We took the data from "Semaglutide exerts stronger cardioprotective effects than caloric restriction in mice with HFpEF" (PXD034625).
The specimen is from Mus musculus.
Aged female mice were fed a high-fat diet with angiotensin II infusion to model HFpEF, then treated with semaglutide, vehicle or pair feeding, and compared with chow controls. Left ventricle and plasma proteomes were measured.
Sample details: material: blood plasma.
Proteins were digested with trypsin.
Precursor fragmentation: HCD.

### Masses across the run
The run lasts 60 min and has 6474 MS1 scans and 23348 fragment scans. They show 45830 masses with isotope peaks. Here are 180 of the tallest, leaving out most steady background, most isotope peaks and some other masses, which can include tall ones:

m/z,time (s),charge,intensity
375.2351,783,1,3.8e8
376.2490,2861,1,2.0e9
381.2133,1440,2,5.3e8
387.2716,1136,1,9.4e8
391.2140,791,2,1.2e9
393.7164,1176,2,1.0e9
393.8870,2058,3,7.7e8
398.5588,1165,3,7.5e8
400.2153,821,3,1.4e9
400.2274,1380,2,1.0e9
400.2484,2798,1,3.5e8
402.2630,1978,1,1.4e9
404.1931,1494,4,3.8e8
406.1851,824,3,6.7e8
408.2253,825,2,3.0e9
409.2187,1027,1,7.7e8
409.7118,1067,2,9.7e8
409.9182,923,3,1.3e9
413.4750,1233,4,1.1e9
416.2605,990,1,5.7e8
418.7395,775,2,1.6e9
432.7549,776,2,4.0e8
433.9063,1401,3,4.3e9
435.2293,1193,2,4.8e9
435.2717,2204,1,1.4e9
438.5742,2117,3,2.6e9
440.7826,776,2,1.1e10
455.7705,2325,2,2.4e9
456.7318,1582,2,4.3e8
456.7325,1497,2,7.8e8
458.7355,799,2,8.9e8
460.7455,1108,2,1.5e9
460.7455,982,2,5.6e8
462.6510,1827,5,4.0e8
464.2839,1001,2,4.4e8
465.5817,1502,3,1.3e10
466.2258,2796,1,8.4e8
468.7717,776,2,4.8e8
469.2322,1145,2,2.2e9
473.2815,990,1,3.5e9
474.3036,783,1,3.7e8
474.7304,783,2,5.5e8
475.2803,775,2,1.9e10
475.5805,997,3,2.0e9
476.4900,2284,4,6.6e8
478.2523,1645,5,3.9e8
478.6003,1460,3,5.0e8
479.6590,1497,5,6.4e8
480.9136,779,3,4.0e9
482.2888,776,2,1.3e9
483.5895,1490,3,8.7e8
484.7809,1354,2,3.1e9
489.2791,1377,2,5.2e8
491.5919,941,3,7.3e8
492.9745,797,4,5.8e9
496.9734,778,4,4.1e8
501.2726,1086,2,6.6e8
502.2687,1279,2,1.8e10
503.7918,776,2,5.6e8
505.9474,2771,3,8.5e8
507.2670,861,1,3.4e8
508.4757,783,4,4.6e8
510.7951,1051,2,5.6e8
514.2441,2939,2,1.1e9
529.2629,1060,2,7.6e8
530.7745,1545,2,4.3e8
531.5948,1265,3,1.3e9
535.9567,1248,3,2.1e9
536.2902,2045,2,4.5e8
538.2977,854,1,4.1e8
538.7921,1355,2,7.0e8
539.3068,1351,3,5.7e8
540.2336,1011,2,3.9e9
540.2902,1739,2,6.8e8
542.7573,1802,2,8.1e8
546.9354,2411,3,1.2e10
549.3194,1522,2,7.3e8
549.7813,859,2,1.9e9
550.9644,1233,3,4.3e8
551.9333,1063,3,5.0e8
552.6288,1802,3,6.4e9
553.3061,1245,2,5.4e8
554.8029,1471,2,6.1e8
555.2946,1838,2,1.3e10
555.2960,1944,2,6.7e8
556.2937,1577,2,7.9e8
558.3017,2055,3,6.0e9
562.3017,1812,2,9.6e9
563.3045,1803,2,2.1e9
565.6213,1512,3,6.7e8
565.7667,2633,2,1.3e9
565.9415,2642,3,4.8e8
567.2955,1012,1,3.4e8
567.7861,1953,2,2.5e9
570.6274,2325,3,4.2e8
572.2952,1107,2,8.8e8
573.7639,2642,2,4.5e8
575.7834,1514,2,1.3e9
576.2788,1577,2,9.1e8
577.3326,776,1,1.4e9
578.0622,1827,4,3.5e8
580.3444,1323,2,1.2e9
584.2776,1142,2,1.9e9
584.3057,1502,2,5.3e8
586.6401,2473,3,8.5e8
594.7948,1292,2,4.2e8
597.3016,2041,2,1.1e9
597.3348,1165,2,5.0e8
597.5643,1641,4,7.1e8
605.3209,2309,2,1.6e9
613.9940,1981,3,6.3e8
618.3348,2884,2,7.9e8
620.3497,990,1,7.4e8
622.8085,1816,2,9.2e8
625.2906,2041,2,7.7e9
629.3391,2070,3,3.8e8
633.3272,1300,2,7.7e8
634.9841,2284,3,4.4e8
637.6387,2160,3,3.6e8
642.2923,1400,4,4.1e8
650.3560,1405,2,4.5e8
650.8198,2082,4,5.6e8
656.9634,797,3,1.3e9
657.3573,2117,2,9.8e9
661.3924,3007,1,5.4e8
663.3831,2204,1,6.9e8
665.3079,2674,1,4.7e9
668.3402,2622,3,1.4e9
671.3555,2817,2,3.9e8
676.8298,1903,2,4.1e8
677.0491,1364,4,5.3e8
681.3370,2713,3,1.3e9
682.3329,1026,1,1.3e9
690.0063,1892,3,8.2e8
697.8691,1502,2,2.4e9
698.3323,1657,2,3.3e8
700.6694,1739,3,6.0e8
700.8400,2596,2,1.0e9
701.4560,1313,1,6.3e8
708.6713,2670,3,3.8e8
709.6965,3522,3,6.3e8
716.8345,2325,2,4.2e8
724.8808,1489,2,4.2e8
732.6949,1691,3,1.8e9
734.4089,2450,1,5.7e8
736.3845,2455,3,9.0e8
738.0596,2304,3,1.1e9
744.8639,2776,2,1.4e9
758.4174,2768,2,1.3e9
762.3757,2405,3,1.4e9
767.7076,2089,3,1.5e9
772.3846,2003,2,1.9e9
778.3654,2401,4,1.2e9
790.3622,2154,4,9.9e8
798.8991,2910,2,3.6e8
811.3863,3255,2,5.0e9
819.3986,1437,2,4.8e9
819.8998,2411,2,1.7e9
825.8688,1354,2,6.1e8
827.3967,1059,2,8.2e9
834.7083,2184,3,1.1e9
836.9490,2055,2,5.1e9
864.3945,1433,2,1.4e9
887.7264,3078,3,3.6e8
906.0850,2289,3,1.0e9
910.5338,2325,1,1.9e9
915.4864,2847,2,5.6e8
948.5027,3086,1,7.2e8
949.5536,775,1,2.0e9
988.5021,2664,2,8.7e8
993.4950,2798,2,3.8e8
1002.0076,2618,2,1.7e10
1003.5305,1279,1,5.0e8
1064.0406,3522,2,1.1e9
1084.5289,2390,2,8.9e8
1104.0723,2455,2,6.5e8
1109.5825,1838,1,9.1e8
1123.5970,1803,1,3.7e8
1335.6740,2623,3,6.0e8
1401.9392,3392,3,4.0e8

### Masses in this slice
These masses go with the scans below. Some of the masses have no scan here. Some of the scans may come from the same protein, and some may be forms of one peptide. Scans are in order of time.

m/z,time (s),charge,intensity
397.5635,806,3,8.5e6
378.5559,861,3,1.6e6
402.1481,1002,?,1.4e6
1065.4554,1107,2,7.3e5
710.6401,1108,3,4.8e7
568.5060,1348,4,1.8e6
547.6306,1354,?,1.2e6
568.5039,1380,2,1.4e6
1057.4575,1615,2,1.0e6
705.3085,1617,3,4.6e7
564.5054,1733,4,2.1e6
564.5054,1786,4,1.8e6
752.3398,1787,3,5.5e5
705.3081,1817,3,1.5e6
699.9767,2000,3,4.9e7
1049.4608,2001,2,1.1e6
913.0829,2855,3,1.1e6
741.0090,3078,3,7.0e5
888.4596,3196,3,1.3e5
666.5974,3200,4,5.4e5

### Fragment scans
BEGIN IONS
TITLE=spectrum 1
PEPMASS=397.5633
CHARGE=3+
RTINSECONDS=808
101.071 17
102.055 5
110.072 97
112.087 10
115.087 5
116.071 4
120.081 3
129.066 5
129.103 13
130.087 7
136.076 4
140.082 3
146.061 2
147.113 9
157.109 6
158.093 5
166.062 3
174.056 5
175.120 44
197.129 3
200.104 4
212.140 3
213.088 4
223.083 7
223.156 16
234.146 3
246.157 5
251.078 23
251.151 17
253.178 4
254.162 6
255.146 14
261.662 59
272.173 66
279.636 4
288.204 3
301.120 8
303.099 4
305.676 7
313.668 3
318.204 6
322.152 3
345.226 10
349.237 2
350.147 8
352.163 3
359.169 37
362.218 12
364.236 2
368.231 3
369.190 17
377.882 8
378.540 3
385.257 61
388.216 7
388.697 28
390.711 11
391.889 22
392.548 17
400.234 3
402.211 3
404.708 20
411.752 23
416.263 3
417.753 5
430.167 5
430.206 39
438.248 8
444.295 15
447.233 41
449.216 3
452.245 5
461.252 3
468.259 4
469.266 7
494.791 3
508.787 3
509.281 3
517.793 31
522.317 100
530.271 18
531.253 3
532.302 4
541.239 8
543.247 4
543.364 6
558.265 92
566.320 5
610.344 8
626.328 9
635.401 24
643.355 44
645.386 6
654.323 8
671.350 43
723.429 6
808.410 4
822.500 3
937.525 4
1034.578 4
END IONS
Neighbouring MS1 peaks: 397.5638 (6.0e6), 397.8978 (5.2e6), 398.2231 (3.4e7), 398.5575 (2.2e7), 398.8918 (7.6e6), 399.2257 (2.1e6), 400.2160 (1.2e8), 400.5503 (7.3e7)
Leading candidate: RPDVLH(cam)QLR
Match confidence: 0.90
Source protein: Complement factor D (Cfd, P03953)
Labelled peaks:
101.071  immonium Q
110.072  immonium H
112.087  immonium R-NH3
157.109  y1-H2O
158.093  y1-NH3
175.120  y1
254.162  b2
288.204  y2
305.676  y4++
352.163  b3-NH3
362.218  y5++
369.190  b3
388.216  b6++
391.889  parent-NH3+++
411.752  y6++
416.263  y3
452.245  b7++
468.259  b4
469.266  y7++
508.787  b8++
509.281  y8-NH3++
517.793  y8++
610.344  y4
723.429  y5
822.500  y6
937.525  y7
1034.578  y8

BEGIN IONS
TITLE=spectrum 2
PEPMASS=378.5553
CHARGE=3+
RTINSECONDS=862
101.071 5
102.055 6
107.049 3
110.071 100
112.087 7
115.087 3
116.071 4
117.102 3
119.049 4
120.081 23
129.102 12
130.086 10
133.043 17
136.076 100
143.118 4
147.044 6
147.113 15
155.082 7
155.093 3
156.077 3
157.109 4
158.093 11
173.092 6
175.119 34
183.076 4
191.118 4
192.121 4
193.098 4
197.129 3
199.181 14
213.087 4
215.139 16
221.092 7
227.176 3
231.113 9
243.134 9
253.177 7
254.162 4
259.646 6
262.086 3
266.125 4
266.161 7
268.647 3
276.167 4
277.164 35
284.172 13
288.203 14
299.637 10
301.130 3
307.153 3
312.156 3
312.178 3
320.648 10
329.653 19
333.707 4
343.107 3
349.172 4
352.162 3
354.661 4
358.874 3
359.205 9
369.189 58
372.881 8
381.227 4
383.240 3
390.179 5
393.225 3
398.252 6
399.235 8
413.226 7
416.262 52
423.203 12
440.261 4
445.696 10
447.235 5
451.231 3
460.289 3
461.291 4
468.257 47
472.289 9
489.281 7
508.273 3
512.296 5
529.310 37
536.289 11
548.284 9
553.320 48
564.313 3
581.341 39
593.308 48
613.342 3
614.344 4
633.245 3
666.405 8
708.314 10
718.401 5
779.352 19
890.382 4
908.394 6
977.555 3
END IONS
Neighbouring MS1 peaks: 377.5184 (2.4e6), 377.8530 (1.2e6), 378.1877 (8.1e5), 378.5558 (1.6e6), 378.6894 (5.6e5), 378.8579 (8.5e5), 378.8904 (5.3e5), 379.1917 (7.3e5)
Against scan 1, this peptide measures about 57.02 Da lighter. Recurring here: that scan's b2, b3, b4, y1, y2 and y3. Shifted by that mass, divided by the ion's charge: scan 1's y4 to 553.320, y4++ to 277.164, y5 to 666.405, y5++ to 333.707, y6++ to 383.240.
Leading candidate: RPDVLHQLR
Match confidence: 0.99
Source protein: Complement factor D (Cfd, P03953)
Labelled peaks:
101.071  immonium Q
110.071  immonium H
112.087  immonium R-NH3
157.109  y1-H2O
158.093  y1-NH3
175.119  y1
213.087  internal PD
254.162  b2
266.125  internal HQ
277.164  y4++
288.203  y2
312.156  internal PDV
333.707  y5++
352.162  b3-NH3
369.189  b3
372.881  parent-NH3+++
383.240  y6++
398.252  y3-H2O
399.235  y3-NH3
416.262  y3
440.261  a4
451.231  b4-NH3
468.257  b4
489.281  y8++
536.289  y4-NH3
553.320  y4
564.313  b5-NH3
581.341  b5
666.405  y5
718.401  b6
977.555  y8

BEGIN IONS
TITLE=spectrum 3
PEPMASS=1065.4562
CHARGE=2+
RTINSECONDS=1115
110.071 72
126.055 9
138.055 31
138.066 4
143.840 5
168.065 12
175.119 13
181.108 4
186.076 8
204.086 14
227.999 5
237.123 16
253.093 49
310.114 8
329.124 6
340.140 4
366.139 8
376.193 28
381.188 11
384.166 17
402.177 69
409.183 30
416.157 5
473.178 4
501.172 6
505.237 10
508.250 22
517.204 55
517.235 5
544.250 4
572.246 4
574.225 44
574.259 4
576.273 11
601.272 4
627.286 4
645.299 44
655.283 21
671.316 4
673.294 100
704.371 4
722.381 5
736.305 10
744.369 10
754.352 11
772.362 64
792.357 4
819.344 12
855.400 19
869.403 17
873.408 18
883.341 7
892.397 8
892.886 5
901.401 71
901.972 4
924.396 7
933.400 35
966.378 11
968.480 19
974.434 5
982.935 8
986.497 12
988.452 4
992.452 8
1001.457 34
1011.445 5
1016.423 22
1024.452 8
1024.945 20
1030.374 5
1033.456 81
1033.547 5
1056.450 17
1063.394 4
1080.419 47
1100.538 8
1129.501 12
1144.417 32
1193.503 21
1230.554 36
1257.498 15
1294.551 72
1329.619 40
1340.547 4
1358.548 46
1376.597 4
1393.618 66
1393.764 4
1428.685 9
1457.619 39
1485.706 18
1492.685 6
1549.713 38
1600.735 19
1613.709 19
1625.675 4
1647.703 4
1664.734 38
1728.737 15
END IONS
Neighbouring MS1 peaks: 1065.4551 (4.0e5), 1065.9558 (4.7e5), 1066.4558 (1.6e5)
Leading candidate: TYHDGVVTINM(ox)M(ox)C(cam)AESNR
Match confidence: 0.99
Source protein: Complement factor D (Cfd, P03953)
Labelled peaks:
110.071  immonium H
175.119  y1
237.123  a2
253.093  internal HD
310.114  internal HDG
376.193  y3
384.166  b3-H2O
402.177  b3
409.183  internal HDGV
416.157  internal YHD
473.178  internal YHDG
505.237  y4
517.204  b4
574.225  b5
576.273  y5
645.299  a6
655.283  b6-H2O
673.294  b6
736.305  y6
744.369  a7
754.352  b7-H2O
772.362  b7
819.344  y7-CH4SO
855.400  b8-H2O
873.408  b8
883.341  y7
901.401  y16-CH4SO++
924.396  y16-H2O++
933.400  y16++
966.378  y8-CH4SO
968.480  b9-H2O
986.497  b9
1030.374  y8
1033.456  parent-CH4SO++
1056.450  parent-H2O++
1080.419  y9-CH4SO
1100.538  b10
1144.417  y9
1193.503  y10-CH4SO
1230.554  b11-NH3
1257.498  y10
1294.551  y11-CH4SO
1340.547  y11-H2O
1358.548  y11
1376.597  b12-H2O
1393.618  y12-CH4SO
1457.619  y12
1492.685  y13-CH4SO
1549.713  y14-CH4SO
1613.709  y14
1625.675  b14
1664.734  y15-CH4SO
1728.737  y15

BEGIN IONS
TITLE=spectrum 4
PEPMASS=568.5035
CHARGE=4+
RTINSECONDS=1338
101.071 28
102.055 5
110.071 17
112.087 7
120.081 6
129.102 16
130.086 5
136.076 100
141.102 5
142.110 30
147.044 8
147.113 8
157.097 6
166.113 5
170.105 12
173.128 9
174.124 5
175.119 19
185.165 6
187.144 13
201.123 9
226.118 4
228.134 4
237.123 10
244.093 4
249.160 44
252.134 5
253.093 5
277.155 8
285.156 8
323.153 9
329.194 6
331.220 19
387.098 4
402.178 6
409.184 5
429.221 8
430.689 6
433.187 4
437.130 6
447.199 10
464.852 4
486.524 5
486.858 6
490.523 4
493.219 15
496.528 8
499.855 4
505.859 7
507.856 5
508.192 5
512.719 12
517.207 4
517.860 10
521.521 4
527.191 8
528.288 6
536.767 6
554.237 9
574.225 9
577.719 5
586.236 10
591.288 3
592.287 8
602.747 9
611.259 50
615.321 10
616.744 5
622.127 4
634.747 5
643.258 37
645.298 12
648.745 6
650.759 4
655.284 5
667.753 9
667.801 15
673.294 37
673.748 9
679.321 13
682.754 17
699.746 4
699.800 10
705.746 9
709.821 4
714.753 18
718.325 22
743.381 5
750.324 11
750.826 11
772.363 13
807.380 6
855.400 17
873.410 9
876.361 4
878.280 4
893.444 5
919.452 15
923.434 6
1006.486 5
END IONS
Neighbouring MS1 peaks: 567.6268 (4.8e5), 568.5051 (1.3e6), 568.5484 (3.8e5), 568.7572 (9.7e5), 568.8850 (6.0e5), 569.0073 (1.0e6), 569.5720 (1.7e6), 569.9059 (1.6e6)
Against scan 3, this peptide measures about 141.09 Da heavier. Recurring here: that scan's b3, b4, b5, b6, b7, b8 and y1.
Leading candidate: TYHDGVVTINM(ox)MC(cam)AESN(deam)RR
Match confidence: 0.95
Close rivals: TYHDGVVTINMM(ox)C(cam)AESN(deam)RR (0.05)
Source protein: Complement factor D (Cfd, P03953)
Labelled peaks (best match):
102.055  immonium E
110.071  immonium H
112.087  immonium R-NH3
136.076  immonium Y
166.113  y2++
175.119  y1
237.123  a2
323.153  y5-NH3++
331.220  y2
402.178  b3
409.184  internal HDGV
429.221  y3-NH3
447.199  y7++
512.719  y8++
517.207  b4
554.237  y9-CH4SO++
574.225  b5
577.719  y9-NH3++
586.236  y9++
611.259  y10-CH4SO++
634.747  y10-NH3++
643.258  y10++
645.298  y5-NH3
655.284  b6-H2O
667.801  y11-CH4SO++
673.294  b6
699.800  y11++
718.325  y12-CH4SO++
750.324  y12++
750.826  y12++ 13C
772.363  b7
855.400  b8-H2O
873.410  b8
876.361  y7-NH3

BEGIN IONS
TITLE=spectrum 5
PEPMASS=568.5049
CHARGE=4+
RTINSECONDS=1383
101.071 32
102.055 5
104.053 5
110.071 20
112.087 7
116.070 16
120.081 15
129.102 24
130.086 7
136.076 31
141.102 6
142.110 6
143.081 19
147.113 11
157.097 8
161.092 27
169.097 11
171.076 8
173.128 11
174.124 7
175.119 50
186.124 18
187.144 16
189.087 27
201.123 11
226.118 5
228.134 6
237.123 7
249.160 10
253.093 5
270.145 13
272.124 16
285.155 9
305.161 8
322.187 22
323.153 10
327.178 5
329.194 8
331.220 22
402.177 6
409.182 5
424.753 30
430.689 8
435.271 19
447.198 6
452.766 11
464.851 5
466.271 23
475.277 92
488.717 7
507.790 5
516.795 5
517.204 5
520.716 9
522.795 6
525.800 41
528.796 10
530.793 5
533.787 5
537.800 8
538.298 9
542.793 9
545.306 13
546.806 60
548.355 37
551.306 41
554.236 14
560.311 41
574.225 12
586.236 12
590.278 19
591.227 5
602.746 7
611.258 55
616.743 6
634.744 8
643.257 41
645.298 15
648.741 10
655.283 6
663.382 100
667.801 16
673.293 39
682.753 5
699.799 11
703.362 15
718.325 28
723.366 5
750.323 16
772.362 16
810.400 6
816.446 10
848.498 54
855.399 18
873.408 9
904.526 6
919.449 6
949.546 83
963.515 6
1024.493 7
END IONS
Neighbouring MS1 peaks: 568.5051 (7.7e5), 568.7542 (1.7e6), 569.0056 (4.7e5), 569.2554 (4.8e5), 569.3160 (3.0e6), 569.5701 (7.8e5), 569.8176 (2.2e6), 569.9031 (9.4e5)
Same precursor as scan 4. A modification may sit on another residue here, which would move the fragments between the two sites. Recurring here: that scan's b8, y1, y2, y7++, y9++, y10++, y11++ and y12++.
Leading candidate: TYHDGVVTINMM(ox)C(cam)AESN(deam)RR
Match confidence: 0.90
Close rivals: TYHDGVVTINM(ox)MC(cam)AESN(deam)RR (0.05)
Source protein: Complement factor D (Cfd, P03953)
Labelled peaks (best match):
102.055  immonium E
104.053  immonium M
110.071  immonium H
112.087  immonium R-NH3
136.076  immonium Y
175.119  y1
237.123  a2
272.124  internal DGV
323.153  y5-NH3++
331.220  y2
402.177  b3
409.182  internal HDGV
447.198  y7++
488.717  y8-CH4SO++
517.204  b4
520.716  y8++
554.236  y9-CH4SO++
574.225  b5
586.236  y9++
611.258  y10-CH4SO++
634.744  y10-NH3++
643.257  y10++
645.298  y5-NH3
655.283  b6-H2O
667.801  y11-CH4SO++
673.293  b6
699.799  y11++
718.325  y12-CH4SO++
750.323  y12++
772.362  b7
855.399  b8-H2O
873.408  b8

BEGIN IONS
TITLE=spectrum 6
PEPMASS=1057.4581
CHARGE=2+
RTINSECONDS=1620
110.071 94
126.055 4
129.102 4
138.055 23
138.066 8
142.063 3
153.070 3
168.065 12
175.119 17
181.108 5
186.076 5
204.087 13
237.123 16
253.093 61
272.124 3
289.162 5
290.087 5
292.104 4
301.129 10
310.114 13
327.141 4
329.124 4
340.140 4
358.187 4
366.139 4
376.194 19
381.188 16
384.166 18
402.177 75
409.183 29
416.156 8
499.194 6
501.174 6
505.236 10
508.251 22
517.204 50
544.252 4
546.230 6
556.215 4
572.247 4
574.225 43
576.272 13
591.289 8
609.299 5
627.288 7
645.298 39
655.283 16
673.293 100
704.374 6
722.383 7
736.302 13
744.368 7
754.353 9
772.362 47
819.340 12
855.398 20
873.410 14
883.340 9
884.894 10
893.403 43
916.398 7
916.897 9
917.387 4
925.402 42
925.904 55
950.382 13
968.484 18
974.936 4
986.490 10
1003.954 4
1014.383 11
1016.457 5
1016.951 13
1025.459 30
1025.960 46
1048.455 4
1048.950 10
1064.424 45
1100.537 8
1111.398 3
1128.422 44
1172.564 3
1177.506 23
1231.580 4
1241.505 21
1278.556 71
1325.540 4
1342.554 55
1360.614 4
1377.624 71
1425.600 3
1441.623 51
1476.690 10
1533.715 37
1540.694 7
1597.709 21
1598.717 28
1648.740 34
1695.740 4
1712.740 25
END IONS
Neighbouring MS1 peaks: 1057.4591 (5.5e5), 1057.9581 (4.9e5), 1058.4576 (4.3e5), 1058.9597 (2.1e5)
Relative to scan 3, the neutral mass is about 16.00 Da lighter. The peaks in common include scan 3's b9, b10, y1, y3, y4, y5, y6 and y7. Shifted by that mass: scan 3's y8 to 1014.383, y9 to 1128.422, y10 to 1241.505, y11 to 1342.554, y12 to 1441.623.
Leading candidate: TYHDGVVTINMM(ox)C(cam)AESNR
Match confidence: 0.99
Source protein: Complement factor D (Cfd, P03953)
Labelled peaks:
110.071  immonium H
175.119  y1
237.123  a2
253.093  internal HD
272.124  internal DGV
289.162  y2
301.129  internal YH
310.114  internal HDG
358.187  y3-H2O
376.194  y3
384.166  b3-H2O
402.177  b3
409.183  internal HDGV
416.156  internal YHD
499.194  b4-H2O
505.236  y4
517.204  b4
546.230  a5
556.215  b5-H2O
574.225  b5
576.272  y5
645.298  a6
655.283  b6-H2O
673.293  b6
736.302  y6
744.368  a7
754.353  b7-H2O
772.362  b7
819.340  y7-CH4SO
855.398  b8-H2O
873.410  b8
883.340  y7
893.403  y16-CH4SO++
916.398  y16-H2O++
916.897  y16-NH3++
925.402  y16++
925.904  y16++ 13C
950.382  y8-CH4SO
968.484  b9-H2O
986.490  b9
1014.383  y8
1025.459  parent-CH4SO++
1025.960  parent-CH4SO++ 13C
1048.455  parent-H2O++
1048.950  parent-NH3++
1064.424  y9-CH4SO
1100.537  b10
1111.398  y9-NH3
1128.422  y9
1177.506  y10-CH4SO
1231.580  b11
1241.505  y10
1278.556  y11-CH4SO
1342.554  y11
1377.624  y12-CH4SO
1441.623  y12
1476.690  y13-CH4SO
1533.715  y14-CH4SO
1540.694  y13
1597.709  y14
1598.717  y14 13C
1648.740  y15-CH4SO
1712.740  y15

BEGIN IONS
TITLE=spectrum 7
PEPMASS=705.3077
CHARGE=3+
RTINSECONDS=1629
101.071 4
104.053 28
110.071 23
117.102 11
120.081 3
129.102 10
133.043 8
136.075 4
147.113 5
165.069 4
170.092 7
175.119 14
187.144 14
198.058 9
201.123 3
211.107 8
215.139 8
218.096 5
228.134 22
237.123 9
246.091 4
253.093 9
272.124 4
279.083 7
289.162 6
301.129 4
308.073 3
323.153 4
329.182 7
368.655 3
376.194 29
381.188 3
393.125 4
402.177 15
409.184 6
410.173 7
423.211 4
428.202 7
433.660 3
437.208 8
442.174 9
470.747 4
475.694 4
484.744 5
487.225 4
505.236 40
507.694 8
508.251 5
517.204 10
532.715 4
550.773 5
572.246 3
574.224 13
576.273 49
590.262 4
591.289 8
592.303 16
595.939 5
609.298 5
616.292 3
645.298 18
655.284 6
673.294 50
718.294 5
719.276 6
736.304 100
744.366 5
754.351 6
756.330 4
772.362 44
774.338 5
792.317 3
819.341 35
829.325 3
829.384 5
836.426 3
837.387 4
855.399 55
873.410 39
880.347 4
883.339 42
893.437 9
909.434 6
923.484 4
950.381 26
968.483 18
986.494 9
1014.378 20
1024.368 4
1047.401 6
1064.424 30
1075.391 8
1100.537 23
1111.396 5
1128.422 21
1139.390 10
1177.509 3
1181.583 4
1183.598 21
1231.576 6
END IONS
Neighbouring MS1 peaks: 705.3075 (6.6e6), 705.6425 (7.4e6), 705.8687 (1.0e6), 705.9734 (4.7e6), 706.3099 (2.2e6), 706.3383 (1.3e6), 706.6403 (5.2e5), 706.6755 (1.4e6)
The same neutral mass as scan 6, at another charge and at about the same time. Recurring here: that scan's y2, y3, y4, y5, y6, y7, y8 and y9.
Leading candidate: TYHDGVVTINMM(ox)C(cam)AESNR
Match confidence: 0.99
Source protein: Complement factor D (Cfd, P03953)
Labelled peaks:
104.053  immonium M
110.071  immonium H
133.043  immonium C(cam)
136.075  immonium Y
175.119  y1
187.144  internal TI-CO
201.123  internal VT
215.139  internal TI
218.096  internal NM-CO
228.134  internal IN
237.123  a2
246.091  internal NM
253.093  internal HD
272.124  internal DGV
279.083  internal MM(ox)
289.162  y2
301.129  internal YH
308.073  internal M(ox)C(cam)
329.182  internal TIN
368.655  y6++
376.194  y3
393.125  internal NMM(ox)
402.177  b3
409.184  internal HDGV
410.173  y7-CH4SO++
428.202  b8-H2O++
433.660  y7-NH3++
437.208  b8++
442.174  y7++
475.694  y8-CH4SO++
484.744  b9-H2O++
487.225  y4-H2O
505.236  y4
507.694  y8++
517.204  b4
550.773  b10++
574.224  b5
576.273  y5
616.292  b11++
645.298  a6
655.284  b6-H2O
673.294  b6
718.294  y6-H2O
719.276  y6-NH3
736.304  y6
744.366  a7
754.351  b7-H2O
772.362  b7
819.341  y7-CH4SO
855.399  b8-H2O
873.410  b8
883.339  y7
950.381  y8-CH4SO
968.483  b9-H2O
986.494  b9
1014.378  y8
1064.424  y9-CH4SO
1100.537  b10
1111.396  y9-NH3
1128.422  y9
1177.509  y10-CH4SO
1231.576  b11

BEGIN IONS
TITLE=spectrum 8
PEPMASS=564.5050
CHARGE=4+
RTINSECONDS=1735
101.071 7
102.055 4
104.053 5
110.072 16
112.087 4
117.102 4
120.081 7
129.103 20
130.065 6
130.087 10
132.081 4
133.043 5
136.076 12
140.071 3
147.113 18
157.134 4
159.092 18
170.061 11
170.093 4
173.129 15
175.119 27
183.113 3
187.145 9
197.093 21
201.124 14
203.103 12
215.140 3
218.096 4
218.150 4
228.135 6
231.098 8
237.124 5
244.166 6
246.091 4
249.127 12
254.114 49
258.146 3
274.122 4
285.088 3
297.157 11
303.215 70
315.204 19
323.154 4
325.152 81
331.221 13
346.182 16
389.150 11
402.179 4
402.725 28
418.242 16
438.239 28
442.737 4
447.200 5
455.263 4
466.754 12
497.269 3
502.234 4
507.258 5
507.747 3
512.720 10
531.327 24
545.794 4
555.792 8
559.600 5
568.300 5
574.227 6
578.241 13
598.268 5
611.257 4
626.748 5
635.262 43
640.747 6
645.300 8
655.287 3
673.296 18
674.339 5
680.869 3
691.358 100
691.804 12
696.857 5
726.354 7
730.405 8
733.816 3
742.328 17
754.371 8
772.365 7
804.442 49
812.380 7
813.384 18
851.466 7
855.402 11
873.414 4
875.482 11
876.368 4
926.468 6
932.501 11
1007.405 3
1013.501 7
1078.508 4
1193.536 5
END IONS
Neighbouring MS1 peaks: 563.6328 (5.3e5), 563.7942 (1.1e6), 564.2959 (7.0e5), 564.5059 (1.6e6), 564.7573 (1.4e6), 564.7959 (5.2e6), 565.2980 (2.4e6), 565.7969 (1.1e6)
Compared with scan 4, the neutral mass is about 15.99 Da lighter. Recurring here: scan 4's b5, b6, b7, b8, y1, y2, y7++ and y8++. Moved by the same mass, divided by the ion's charge: scan 4's y9++ to 578.241, y10++ to 635.262, y11++ to 691.804, y12++ to 742.328.
Leading candidate: TYHDGVVTINMMC(cam)AESN(deam)RR
Match confidence: 0.98
Source protein: Complement factor D (Cfd, P03953)
Labelled peaks:
102.055  immonium E
104.053  immonium M
110.072  immonium H
112.087  immonium R-NH3
133.043  immonium C(cam)
136.076  immonium Y
175.119  y1
237.124  a2
323.154  y5-NH3++
331.221  y2
402.179  b3
447.200  y7++
512.720  y8++
574.227  b5
578.241  y9++
626.748  y10-NH3++
635.262  y10++
645.300  y5-NH3
655.287  b6-H2O
673.296  b6
691.804  y11++
733.816  y12-NH3++
742.328  y12++
772.365  b7
855.402  b8-H2O
873.414  b8
876.368  y7-NH3
1007.405  y8-NH3

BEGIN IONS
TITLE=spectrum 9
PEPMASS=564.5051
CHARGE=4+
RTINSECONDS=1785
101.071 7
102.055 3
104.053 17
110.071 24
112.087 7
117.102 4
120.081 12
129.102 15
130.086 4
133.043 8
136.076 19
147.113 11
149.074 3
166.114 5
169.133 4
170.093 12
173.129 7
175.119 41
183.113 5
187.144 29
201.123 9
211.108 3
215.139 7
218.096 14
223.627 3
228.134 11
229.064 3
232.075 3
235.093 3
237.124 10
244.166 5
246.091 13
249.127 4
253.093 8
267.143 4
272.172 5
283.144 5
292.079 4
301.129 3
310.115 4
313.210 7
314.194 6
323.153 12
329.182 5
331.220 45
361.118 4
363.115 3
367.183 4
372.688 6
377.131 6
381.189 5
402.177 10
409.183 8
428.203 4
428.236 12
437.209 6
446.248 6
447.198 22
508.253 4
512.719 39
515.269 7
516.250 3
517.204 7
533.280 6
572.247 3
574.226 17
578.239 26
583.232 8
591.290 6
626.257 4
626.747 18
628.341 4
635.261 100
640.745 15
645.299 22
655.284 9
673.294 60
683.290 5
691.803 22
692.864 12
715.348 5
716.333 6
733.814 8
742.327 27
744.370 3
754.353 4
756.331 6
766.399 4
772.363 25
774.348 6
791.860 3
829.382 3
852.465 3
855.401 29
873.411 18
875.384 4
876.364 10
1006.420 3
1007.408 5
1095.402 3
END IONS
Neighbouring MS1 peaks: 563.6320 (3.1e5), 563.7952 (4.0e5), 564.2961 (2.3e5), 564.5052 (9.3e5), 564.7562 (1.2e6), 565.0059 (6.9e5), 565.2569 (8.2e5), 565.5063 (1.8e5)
Same precursor as scan 8. The peaks in common include scan 8's y1, y2, y7++, y8++, y9++, y10++, y11++ and y12++.
Leading candidate: TYHDGVVTINMMC(cam)AESN(deam)RR
Match confidence: 0.99
Source protein: Complement factor D (Cfd, P03953)
Labelled peaks:
102.055  immonium E
104.053  immonium M
110.071  immonium H
112.087  immonium R-NH3
133.043  immonium C(cam)
136.076  immonium Y
166.114  y2++
173.129  internal VT-CO
175.119  y1
183.113  internal VT-H2O
187.144  internal TI-CO
201.123  internal VT
215.139  internal TI
218.096  internal NM-CO
223.627  y3++
228.134  internal IN
232.075  internal C(cam)A
237.124  a2
246.091  internal NM
253.093  internal HD
267.143  y4++
292.079  internal MC(cam)
301.129  internal YH
310.115  internal HDG
313.210  y2-H2O
314.194  y2-NH3
323.153  y5-NH3++
329.182  internal TIN
331.220  y2
361.118  internal C(cam)AE
363.115  internal MC(cam)A
367.183  y6++
377.131  internal NMM
402.177  b3
409.183  internal HDGV
428.203  b8-H2O++
428.236  y3-H2O
437.209  b8++
446.248  y3
447.198  y7++
512.719  y8++
515.269  y4-H2O
516.250  y4-NH3
517.204  b4
533.280  y4
574.226  b5
578.239  y9++
626.257  y10-H2O++
626.747  y10-NH3++
635.261  y10++
645.299  y5-NH3
655.284  b6-H2O
673.294  b6
683.290  y11-NH3++
691.803  y11++
715.348  y6-H2O
716.333  y6-NH3
733.814  y12-NH3++
742.327  y12++
744.370  a7
754.353  b7-H2O
772.363  b7
791.860  y13++
855.401  b8-H2O
873.411  b8
875.384  y7-H2O
876.364  y7-NH3
1006.420  y8-H2O
1007.408  y8-NH3

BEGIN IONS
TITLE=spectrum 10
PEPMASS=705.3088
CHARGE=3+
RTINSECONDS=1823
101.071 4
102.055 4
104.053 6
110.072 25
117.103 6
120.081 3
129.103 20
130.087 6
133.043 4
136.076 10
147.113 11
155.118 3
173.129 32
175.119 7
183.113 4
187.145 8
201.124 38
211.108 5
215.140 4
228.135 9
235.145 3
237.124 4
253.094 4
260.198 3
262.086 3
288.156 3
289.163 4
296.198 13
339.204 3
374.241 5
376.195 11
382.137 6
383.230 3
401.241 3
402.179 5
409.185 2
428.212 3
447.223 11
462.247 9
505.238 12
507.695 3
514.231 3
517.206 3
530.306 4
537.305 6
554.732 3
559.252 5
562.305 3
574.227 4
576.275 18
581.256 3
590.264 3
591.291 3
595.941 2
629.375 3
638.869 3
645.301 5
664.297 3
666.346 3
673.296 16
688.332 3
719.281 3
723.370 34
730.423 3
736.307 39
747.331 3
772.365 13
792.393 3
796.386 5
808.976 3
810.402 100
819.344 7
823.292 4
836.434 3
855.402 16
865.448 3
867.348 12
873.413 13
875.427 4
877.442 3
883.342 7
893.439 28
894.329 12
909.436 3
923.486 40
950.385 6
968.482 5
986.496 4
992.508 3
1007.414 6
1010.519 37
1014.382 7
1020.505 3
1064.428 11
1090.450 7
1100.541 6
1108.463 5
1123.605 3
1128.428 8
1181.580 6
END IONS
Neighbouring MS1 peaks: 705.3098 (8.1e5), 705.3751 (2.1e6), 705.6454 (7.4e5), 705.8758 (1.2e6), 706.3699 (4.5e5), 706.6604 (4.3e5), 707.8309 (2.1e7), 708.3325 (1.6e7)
Same neutral mass as scan 6, in a different charge state, but 3 min later. A modification may sit on another residue here, which would move the fragments between the two sites. Shared peaks include that scan's y1, y2, y3, y4, y5, y6, y8 and y9.
Leading candidate: TYHDGVVTINM(ox)MC(cam)AESNR
Match confidence: 0.85
Close rivals: TYHDGVVTINMM(ox)C(cam)AESNR (0.15)
Source protein: Complement factor D (Cfd, P03953)
Labelled peaks (best match):
102.055  immonium E
104.053  immonium M
110.072  immonium H
133.043  immonium C(cam)
136.076  immonium Y
175.119  y1
237.124  a2
289.163  y2
376.195  y3
402.179  b3
409.185  internal HDGV
505.238  y4
507.695  y8++
517.206  b4
559.252  y5-NH3
574.227  b5
576.275  y5
645.301  a6
673.296  b6
719.281  y6-NH3
736.307  y6
772.365  b7
855.402  b8-H2O
867.348  y7
873.413  b8
950.385  y8-CH4SO
968.482  b9-H2O
986.496  b9
1014.382  y8
1064.428  y9-CH4SO
1100.541  b10
1128.428  y9

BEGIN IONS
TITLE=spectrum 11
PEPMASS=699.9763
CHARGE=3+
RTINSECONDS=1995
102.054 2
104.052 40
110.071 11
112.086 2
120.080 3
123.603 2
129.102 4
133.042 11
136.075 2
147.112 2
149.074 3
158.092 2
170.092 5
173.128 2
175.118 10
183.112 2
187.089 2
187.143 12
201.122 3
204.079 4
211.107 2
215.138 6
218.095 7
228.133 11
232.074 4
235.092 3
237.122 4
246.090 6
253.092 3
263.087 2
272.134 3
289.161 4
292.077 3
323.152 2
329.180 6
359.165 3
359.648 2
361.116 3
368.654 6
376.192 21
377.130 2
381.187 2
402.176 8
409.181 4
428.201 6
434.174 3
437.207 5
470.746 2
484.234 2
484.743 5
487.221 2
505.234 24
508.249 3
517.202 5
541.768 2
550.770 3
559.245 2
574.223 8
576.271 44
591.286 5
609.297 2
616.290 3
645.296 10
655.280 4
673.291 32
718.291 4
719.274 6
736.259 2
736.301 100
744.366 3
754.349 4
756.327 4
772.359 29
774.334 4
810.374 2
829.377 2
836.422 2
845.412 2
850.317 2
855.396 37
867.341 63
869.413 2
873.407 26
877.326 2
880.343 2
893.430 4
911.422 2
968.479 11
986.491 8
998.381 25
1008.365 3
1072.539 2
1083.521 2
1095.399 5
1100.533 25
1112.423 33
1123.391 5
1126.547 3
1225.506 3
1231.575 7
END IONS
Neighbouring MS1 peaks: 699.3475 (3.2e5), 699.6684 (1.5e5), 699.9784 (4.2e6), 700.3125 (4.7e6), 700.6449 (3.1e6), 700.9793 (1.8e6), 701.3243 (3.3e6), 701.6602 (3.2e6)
Relative to scan 7, the neutral mass is about 15.99 Da lighter. Recurring here: scan 7's b11++, y1, y2, y3, y4, y5, y6 and y6++. Moved by the same mass, divided by the ion's charge: that scan's y7 to 867.341, y7++ to 434.174, y8 to 998.381, y9 to 1112.423.
Leading candidate: TYHDGVVTINMMC(cam)AESNR
Match confidence: 0.99
Source protein: Complement factor D (Cfd, P03953)
Labelled peaks:
102.054  immonium E
104.052  immonium M
110.071  immonium H
112.086  immonium R-NH3
133.042  immonium C(cam)
136.075  immonium Y
158.092  y1-NH3
173.128  internal VT-CO
175.118  y1
183.112  internal VT-H2O
187.143  internal TI-CO
201.122  internal VT
204.079  internal C(cam)A-CO
215.138  internal TI
218.095  internal NM-CO
228.133  internal IN
232.074  internal C(cam)A
235.092  internal MM-CO
237.122  a2
246.090  internal NM
253.092  internal HD
263.087  internal MM
272.134  y2-NH3
289.161  y2
292.077  internal MC(cam)
329.180  internal TIN
359.165  y3-NH3
359.648  y6-H2O++
361.116  internal C(cam)AE
368.654  y6++
376.192  y3
377.130  internal NMM
402.176  b3
409.181  internal HDGV
428.201  b8-H2O++
434.174  y7++
437.207  b8++
484.743  b9-H2O++
487.221  y4-H2O
505.234  y4
517.202  b4
541.768  b10-H2O++
550.770  b10++
559.245  y5-NH3
574.223  b5
576.271  y5
616.290  b11++
645.296  a6
655.280  b6-H2O
673.291  b6
718.291  y6-H2O
719.274  y6-NH3
736.301  y6
744.366  a7
754.349  b7-H2O
772.359  b7
845.412  a8
850.317  y7-NH3
855.396  b8-H2O
867.341  y7
873.407  b8
968.479  b9-H2O
986.491  b9
998.381  y8
1072.539  a10
1095.399  y9-NH3
1100.533  b10
1112.423  y9
1225.506  y10
1231.575  b11

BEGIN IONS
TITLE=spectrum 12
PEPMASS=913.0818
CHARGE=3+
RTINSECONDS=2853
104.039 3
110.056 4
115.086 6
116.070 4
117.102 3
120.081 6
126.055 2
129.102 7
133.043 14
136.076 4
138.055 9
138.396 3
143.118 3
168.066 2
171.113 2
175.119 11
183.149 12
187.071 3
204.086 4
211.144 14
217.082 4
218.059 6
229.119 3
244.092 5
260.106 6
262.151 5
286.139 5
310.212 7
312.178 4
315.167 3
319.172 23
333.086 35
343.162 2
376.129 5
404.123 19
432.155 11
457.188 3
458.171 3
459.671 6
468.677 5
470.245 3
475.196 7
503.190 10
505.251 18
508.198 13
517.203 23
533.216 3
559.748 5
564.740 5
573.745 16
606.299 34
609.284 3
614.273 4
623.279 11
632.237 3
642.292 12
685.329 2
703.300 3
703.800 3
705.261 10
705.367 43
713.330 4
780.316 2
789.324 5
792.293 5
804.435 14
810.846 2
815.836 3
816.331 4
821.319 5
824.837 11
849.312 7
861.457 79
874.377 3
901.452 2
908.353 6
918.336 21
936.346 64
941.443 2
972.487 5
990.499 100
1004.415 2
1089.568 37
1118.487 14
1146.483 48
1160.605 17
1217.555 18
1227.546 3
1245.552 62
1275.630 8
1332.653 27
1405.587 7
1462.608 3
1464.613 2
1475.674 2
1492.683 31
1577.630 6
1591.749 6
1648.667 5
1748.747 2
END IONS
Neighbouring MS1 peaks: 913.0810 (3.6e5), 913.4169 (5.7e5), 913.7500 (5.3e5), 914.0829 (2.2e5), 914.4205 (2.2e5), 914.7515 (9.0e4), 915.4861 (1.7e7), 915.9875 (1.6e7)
Leading candidate: DTC(cam)RGDSGSPLVC(cam)GDAVEGVVTWGSR
Match confidence: 0.99
Source protein: Complement factor D (Cfd, P03953)
Labelled peaks:
133.043  immonium C(cam)
143.118  internal AV-CO
171.113  internal AV
175.119  y1
183.149  internal PL-CO
187.071  internal DA
211.144  internal PL
217.082  b2
218.059  internal C(cam)G
229.119  internal VE
244.092  internal GDA
260.106  internal VC(cam)
262.151  y2
286.139  internal DAV
310.212  internal PLV
319.172  y3
333.086  internal C(cam)GD
343.162  internal GDAV
404.123  internal C(cam)GDA
432.155  internal VC(cam)GD
459.671  b9-H2O++
468.677  b9++
470.245  internal PLVC(cam)
505.251  y4
508.198  b10-H2O++
517.203  b10++
533.216  b4
564.740  b11-H2O++
573.745  b11++
606.299  y5
614.273  b12-H2O++
623.279  b12++
642.292  internal PLVC(cam)GD
703.300  b13++
703.800  b13++ 13C
705.261  b6
705.367  y6
780.316  b15-H2O++
789.324  b15++
792.293  b7
804.435  y7
815.836  b16-H2O++
816.331  b16-NH3++
821.319  a8
824.837  b16++
849.312  b8
861.457  y8
874.377  b17++
901.452  y17++
908.353  a9
918.336  b9-H2O
936.346  b9
972.487  y9-H2O
990.499  y9
1089.568  y10
1118.487  a11
1146.483  b11
1160.605  y11
1217.555  a12
1227.546  b12-H2O
1245.552  b12
1275.630  y12
1332.653  y13
1405.587  b13
1462.608  b14
1492.683  y14
1577.630  b15
1591.749  y15
1648.667  b16

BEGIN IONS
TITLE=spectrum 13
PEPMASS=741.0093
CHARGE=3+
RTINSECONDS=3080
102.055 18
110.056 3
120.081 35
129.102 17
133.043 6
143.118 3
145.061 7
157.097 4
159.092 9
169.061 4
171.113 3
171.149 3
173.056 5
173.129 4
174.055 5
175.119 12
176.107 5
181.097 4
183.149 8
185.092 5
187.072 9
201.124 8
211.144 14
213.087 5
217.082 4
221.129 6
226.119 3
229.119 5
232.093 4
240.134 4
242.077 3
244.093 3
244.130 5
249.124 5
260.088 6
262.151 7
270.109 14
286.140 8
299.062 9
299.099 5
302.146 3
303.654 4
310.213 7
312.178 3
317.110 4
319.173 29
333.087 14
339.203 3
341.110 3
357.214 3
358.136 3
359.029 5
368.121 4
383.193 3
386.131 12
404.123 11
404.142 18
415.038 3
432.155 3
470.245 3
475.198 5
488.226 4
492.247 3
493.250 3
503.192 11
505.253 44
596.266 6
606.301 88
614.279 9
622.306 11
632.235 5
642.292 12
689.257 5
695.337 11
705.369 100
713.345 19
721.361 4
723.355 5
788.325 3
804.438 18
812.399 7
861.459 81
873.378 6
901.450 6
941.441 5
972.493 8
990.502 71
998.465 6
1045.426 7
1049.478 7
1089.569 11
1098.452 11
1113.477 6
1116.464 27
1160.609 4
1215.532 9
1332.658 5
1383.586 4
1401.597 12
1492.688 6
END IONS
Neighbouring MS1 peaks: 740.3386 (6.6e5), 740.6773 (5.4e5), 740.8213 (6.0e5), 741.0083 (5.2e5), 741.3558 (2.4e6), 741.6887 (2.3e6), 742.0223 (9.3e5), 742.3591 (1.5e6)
Leading candidate: no reliable match

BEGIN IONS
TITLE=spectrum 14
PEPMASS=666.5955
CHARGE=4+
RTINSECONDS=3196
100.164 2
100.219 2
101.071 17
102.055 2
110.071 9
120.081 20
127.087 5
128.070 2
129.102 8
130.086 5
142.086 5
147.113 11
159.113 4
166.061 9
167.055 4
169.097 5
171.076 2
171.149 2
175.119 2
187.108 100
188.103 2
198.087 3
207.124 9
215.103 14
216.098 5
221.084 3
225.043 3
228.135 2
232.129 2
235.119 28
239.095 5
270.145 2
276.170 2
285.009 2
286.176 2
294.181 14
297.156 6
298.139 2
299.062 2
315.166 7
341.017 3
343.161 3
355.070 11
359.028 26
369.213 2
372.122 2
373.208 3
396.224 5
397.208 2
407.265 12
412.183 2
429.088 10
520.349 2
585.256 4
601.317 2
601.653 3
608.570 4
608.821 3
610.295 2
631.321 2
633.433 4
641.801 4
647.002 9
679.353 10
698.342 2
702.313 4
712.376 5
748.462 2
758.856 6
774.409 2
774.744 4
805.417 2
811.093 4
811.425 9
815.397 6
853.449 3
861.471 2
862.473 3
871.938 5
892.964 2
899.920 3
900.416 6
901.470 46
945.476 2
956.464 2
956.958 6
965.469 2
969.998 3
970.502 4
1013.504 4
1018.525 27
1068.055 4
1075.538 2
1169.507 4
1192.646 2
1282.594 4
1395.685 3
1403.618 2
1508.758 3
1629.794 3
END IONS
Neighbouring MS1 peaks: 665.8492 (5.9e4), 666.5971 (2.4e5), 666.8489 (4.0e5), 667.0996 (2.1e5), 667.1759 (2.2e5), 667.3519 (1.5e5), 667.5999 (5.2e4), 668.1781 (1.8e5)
Leading candidate: DVQSVVPHPGSRPDSLEDDLILFK
Match confidence: 0.99
Source protein: Complement factor D (Cfd, P03953)
Labelled peaks:
101.071  immonium Q
102.055  immonium E
110.071  immonium H
120.081  immonium F
129.102  y1-H2O
130.086  y1-NH3
147.113  y1
187.108  a2
188.103  internal QS-CO
198.087  internal QS-H2O
207.124  internal PH-CO
215.103  b2
216.098  internal QS
228.135  internal VQ
235.119  internal PH
276.170  y2-H2O
286.176  internal SVV
294.181  y2
315.166  a3
343.161  b3
407.265  y3
412.183  b4-H2O
520.349  y4
601.317  y16+++
601.653  y16+++ 13C
610.295  internal PGSRPD
633.433  y5
647.002  y17+++
679.353  y18+++
712.376  y19+++
748.462  y6
774.409  y21+++
774.744  y21+++ 13C
892.964  y16-NH3++
901.470  y16++
969.998  y17++
970.502  y17++ 13C
1018.525  y18++
1068.055  y19++
1192.646  y10

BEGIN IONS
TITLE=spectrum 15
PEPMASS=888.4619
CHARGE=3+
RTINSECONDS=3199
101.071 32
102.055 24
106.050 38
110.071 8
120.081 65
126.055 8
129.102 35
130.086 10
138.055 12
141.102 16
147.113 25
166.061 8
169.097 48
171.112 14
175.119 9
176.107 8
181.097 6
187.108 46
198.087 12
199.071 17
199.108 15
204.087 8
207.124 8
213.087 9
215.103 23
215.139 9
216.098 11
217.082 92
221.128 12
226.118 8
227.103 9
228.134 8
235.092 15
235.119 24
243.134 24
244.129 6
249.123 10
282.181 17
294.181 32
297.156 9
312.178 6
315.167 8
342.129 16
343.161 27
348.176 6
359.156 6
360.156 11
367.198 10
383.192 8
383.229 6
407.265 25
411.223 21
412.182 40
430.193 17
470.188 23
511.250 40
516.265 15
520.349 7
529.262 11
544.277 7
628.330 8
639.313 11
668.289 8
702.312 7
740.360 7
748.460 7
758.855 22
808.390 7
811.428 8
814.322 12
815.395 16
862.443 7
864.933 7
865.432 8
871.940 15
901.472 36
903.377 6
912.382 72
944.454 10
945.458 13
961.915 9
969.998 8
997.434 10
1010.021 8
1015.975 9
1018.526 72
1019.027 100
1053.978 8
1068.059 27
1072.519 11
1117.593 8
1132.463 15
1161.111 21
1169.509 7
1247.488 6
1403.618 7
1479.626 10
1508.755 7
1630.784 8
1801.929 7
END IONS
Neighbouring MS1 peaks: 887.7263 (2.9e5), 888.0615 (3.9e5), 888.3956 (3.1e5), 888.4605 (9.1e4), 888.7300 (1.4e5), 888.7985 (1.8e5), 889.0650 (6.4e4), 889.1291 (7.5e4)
Same neutral mass as scan 14, in a different charge state and at about the same time. Shared peaks include scan 14's y2, y3, y4, y6, y16++, y17++, y18++ and y19++.
Leading candidate: DVQSVVPHPGSRPDSLEDDLILFK
Match confidence: 0.99
Source protein: Complement factor D (Cfd, P03953)
Labelled peaks:
101.071  immonium Q
102.055  immonium E
110.071  immonium H
120.081  immonium F
129.102  y1-H2O
130.086  y1-NH3
147.113  y1
187.108  a2
215.103  b2
294.181  y2
315.167  a3
343.161  b3
383.229  internal SVVP
407.265  y3
412.182  b4-H2O
430.193  b4
511.250  b5-H2O
520.349  y4
529.262  b5
628.330  b6
748.460  y6
862.443  b8
901.472  y16++
969.998  y17++
1010.021  y18-NH3++
1015.975  b19++
1018.526  y18++
1019.027  y18++ 13C
1068.059  y19++
1072.519  b20++
1117.593  y20++
1161.111  y21++
1801.929  y16

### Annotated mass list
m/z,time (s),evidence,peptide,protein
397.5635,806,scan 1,RPDVLH(cam)QLR,Cfd
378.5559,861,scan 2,RPDVLHQLR,Cfd
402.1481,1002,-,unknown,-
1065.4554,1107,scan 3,TYHDGVVTINM(ox)M(ox)C(cam)AESNR,Cfd
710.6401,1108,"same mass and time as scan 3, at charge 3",TYHDGVVTINM(ox)M(ox)C(cam)AESNR,Cfd
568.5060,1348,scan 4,TYHDGVVTINM(ox)MC(cam)AESN(deam)RR (site uncertain),Cfd
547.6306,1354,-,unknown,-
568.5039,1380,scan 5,TYHDGVVTINMM(ox)C(cam)AESN(deam)RR (site uncertain),Cfd
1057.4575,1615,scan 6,TYHDGVVTINMM(ox)C(cam)AESNR,Cfd
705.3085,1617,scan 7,TYHDGVVTINMM(ox)C(cam)AESNR,Cfd
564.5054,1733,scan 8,TYHDGVVTINMMC(cam)AESN(deam)RR,Cfd
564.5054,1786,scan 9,TYHDGVVTINMMC(cam)AESN(deam)RR,Cfd
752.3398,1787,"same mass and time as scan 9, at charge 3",TYHDGVVTINMMC(cam)AESN(deam)RR,Cfd
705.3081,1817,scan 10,TYHDGVVTINM(ox)MC(cam)AESNR (site uncertain),Cfd
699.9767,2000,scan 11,TYHDGVVTINMMC(cam)AESNR,Cfd
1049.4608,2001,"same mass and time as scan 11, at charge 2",TYHDGVVTINMMC(cam)AESNR,Cfd
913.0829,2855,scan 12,DTC(cam)RGDSGSPLVC(cam)GDAVEGVVTWGSR,Cfd
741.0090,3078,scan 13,unknown,-
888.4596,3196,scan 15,DVQSVVPHPGSRPDSLEDDLILFK,Cfd
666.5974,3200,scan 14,DVQSVVPHPGSRPDSLEDDLILFK,Cfd

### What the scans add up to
- Scans 1, 2, 3, 4, 5, 6, 7, 8, 9, 10, 11, 12, 14 and 15: 5 peptides of Complement factor D (Cfd, P03953). These scans cover residues 97-120, 163-171 and 184-228 of its 259 residues.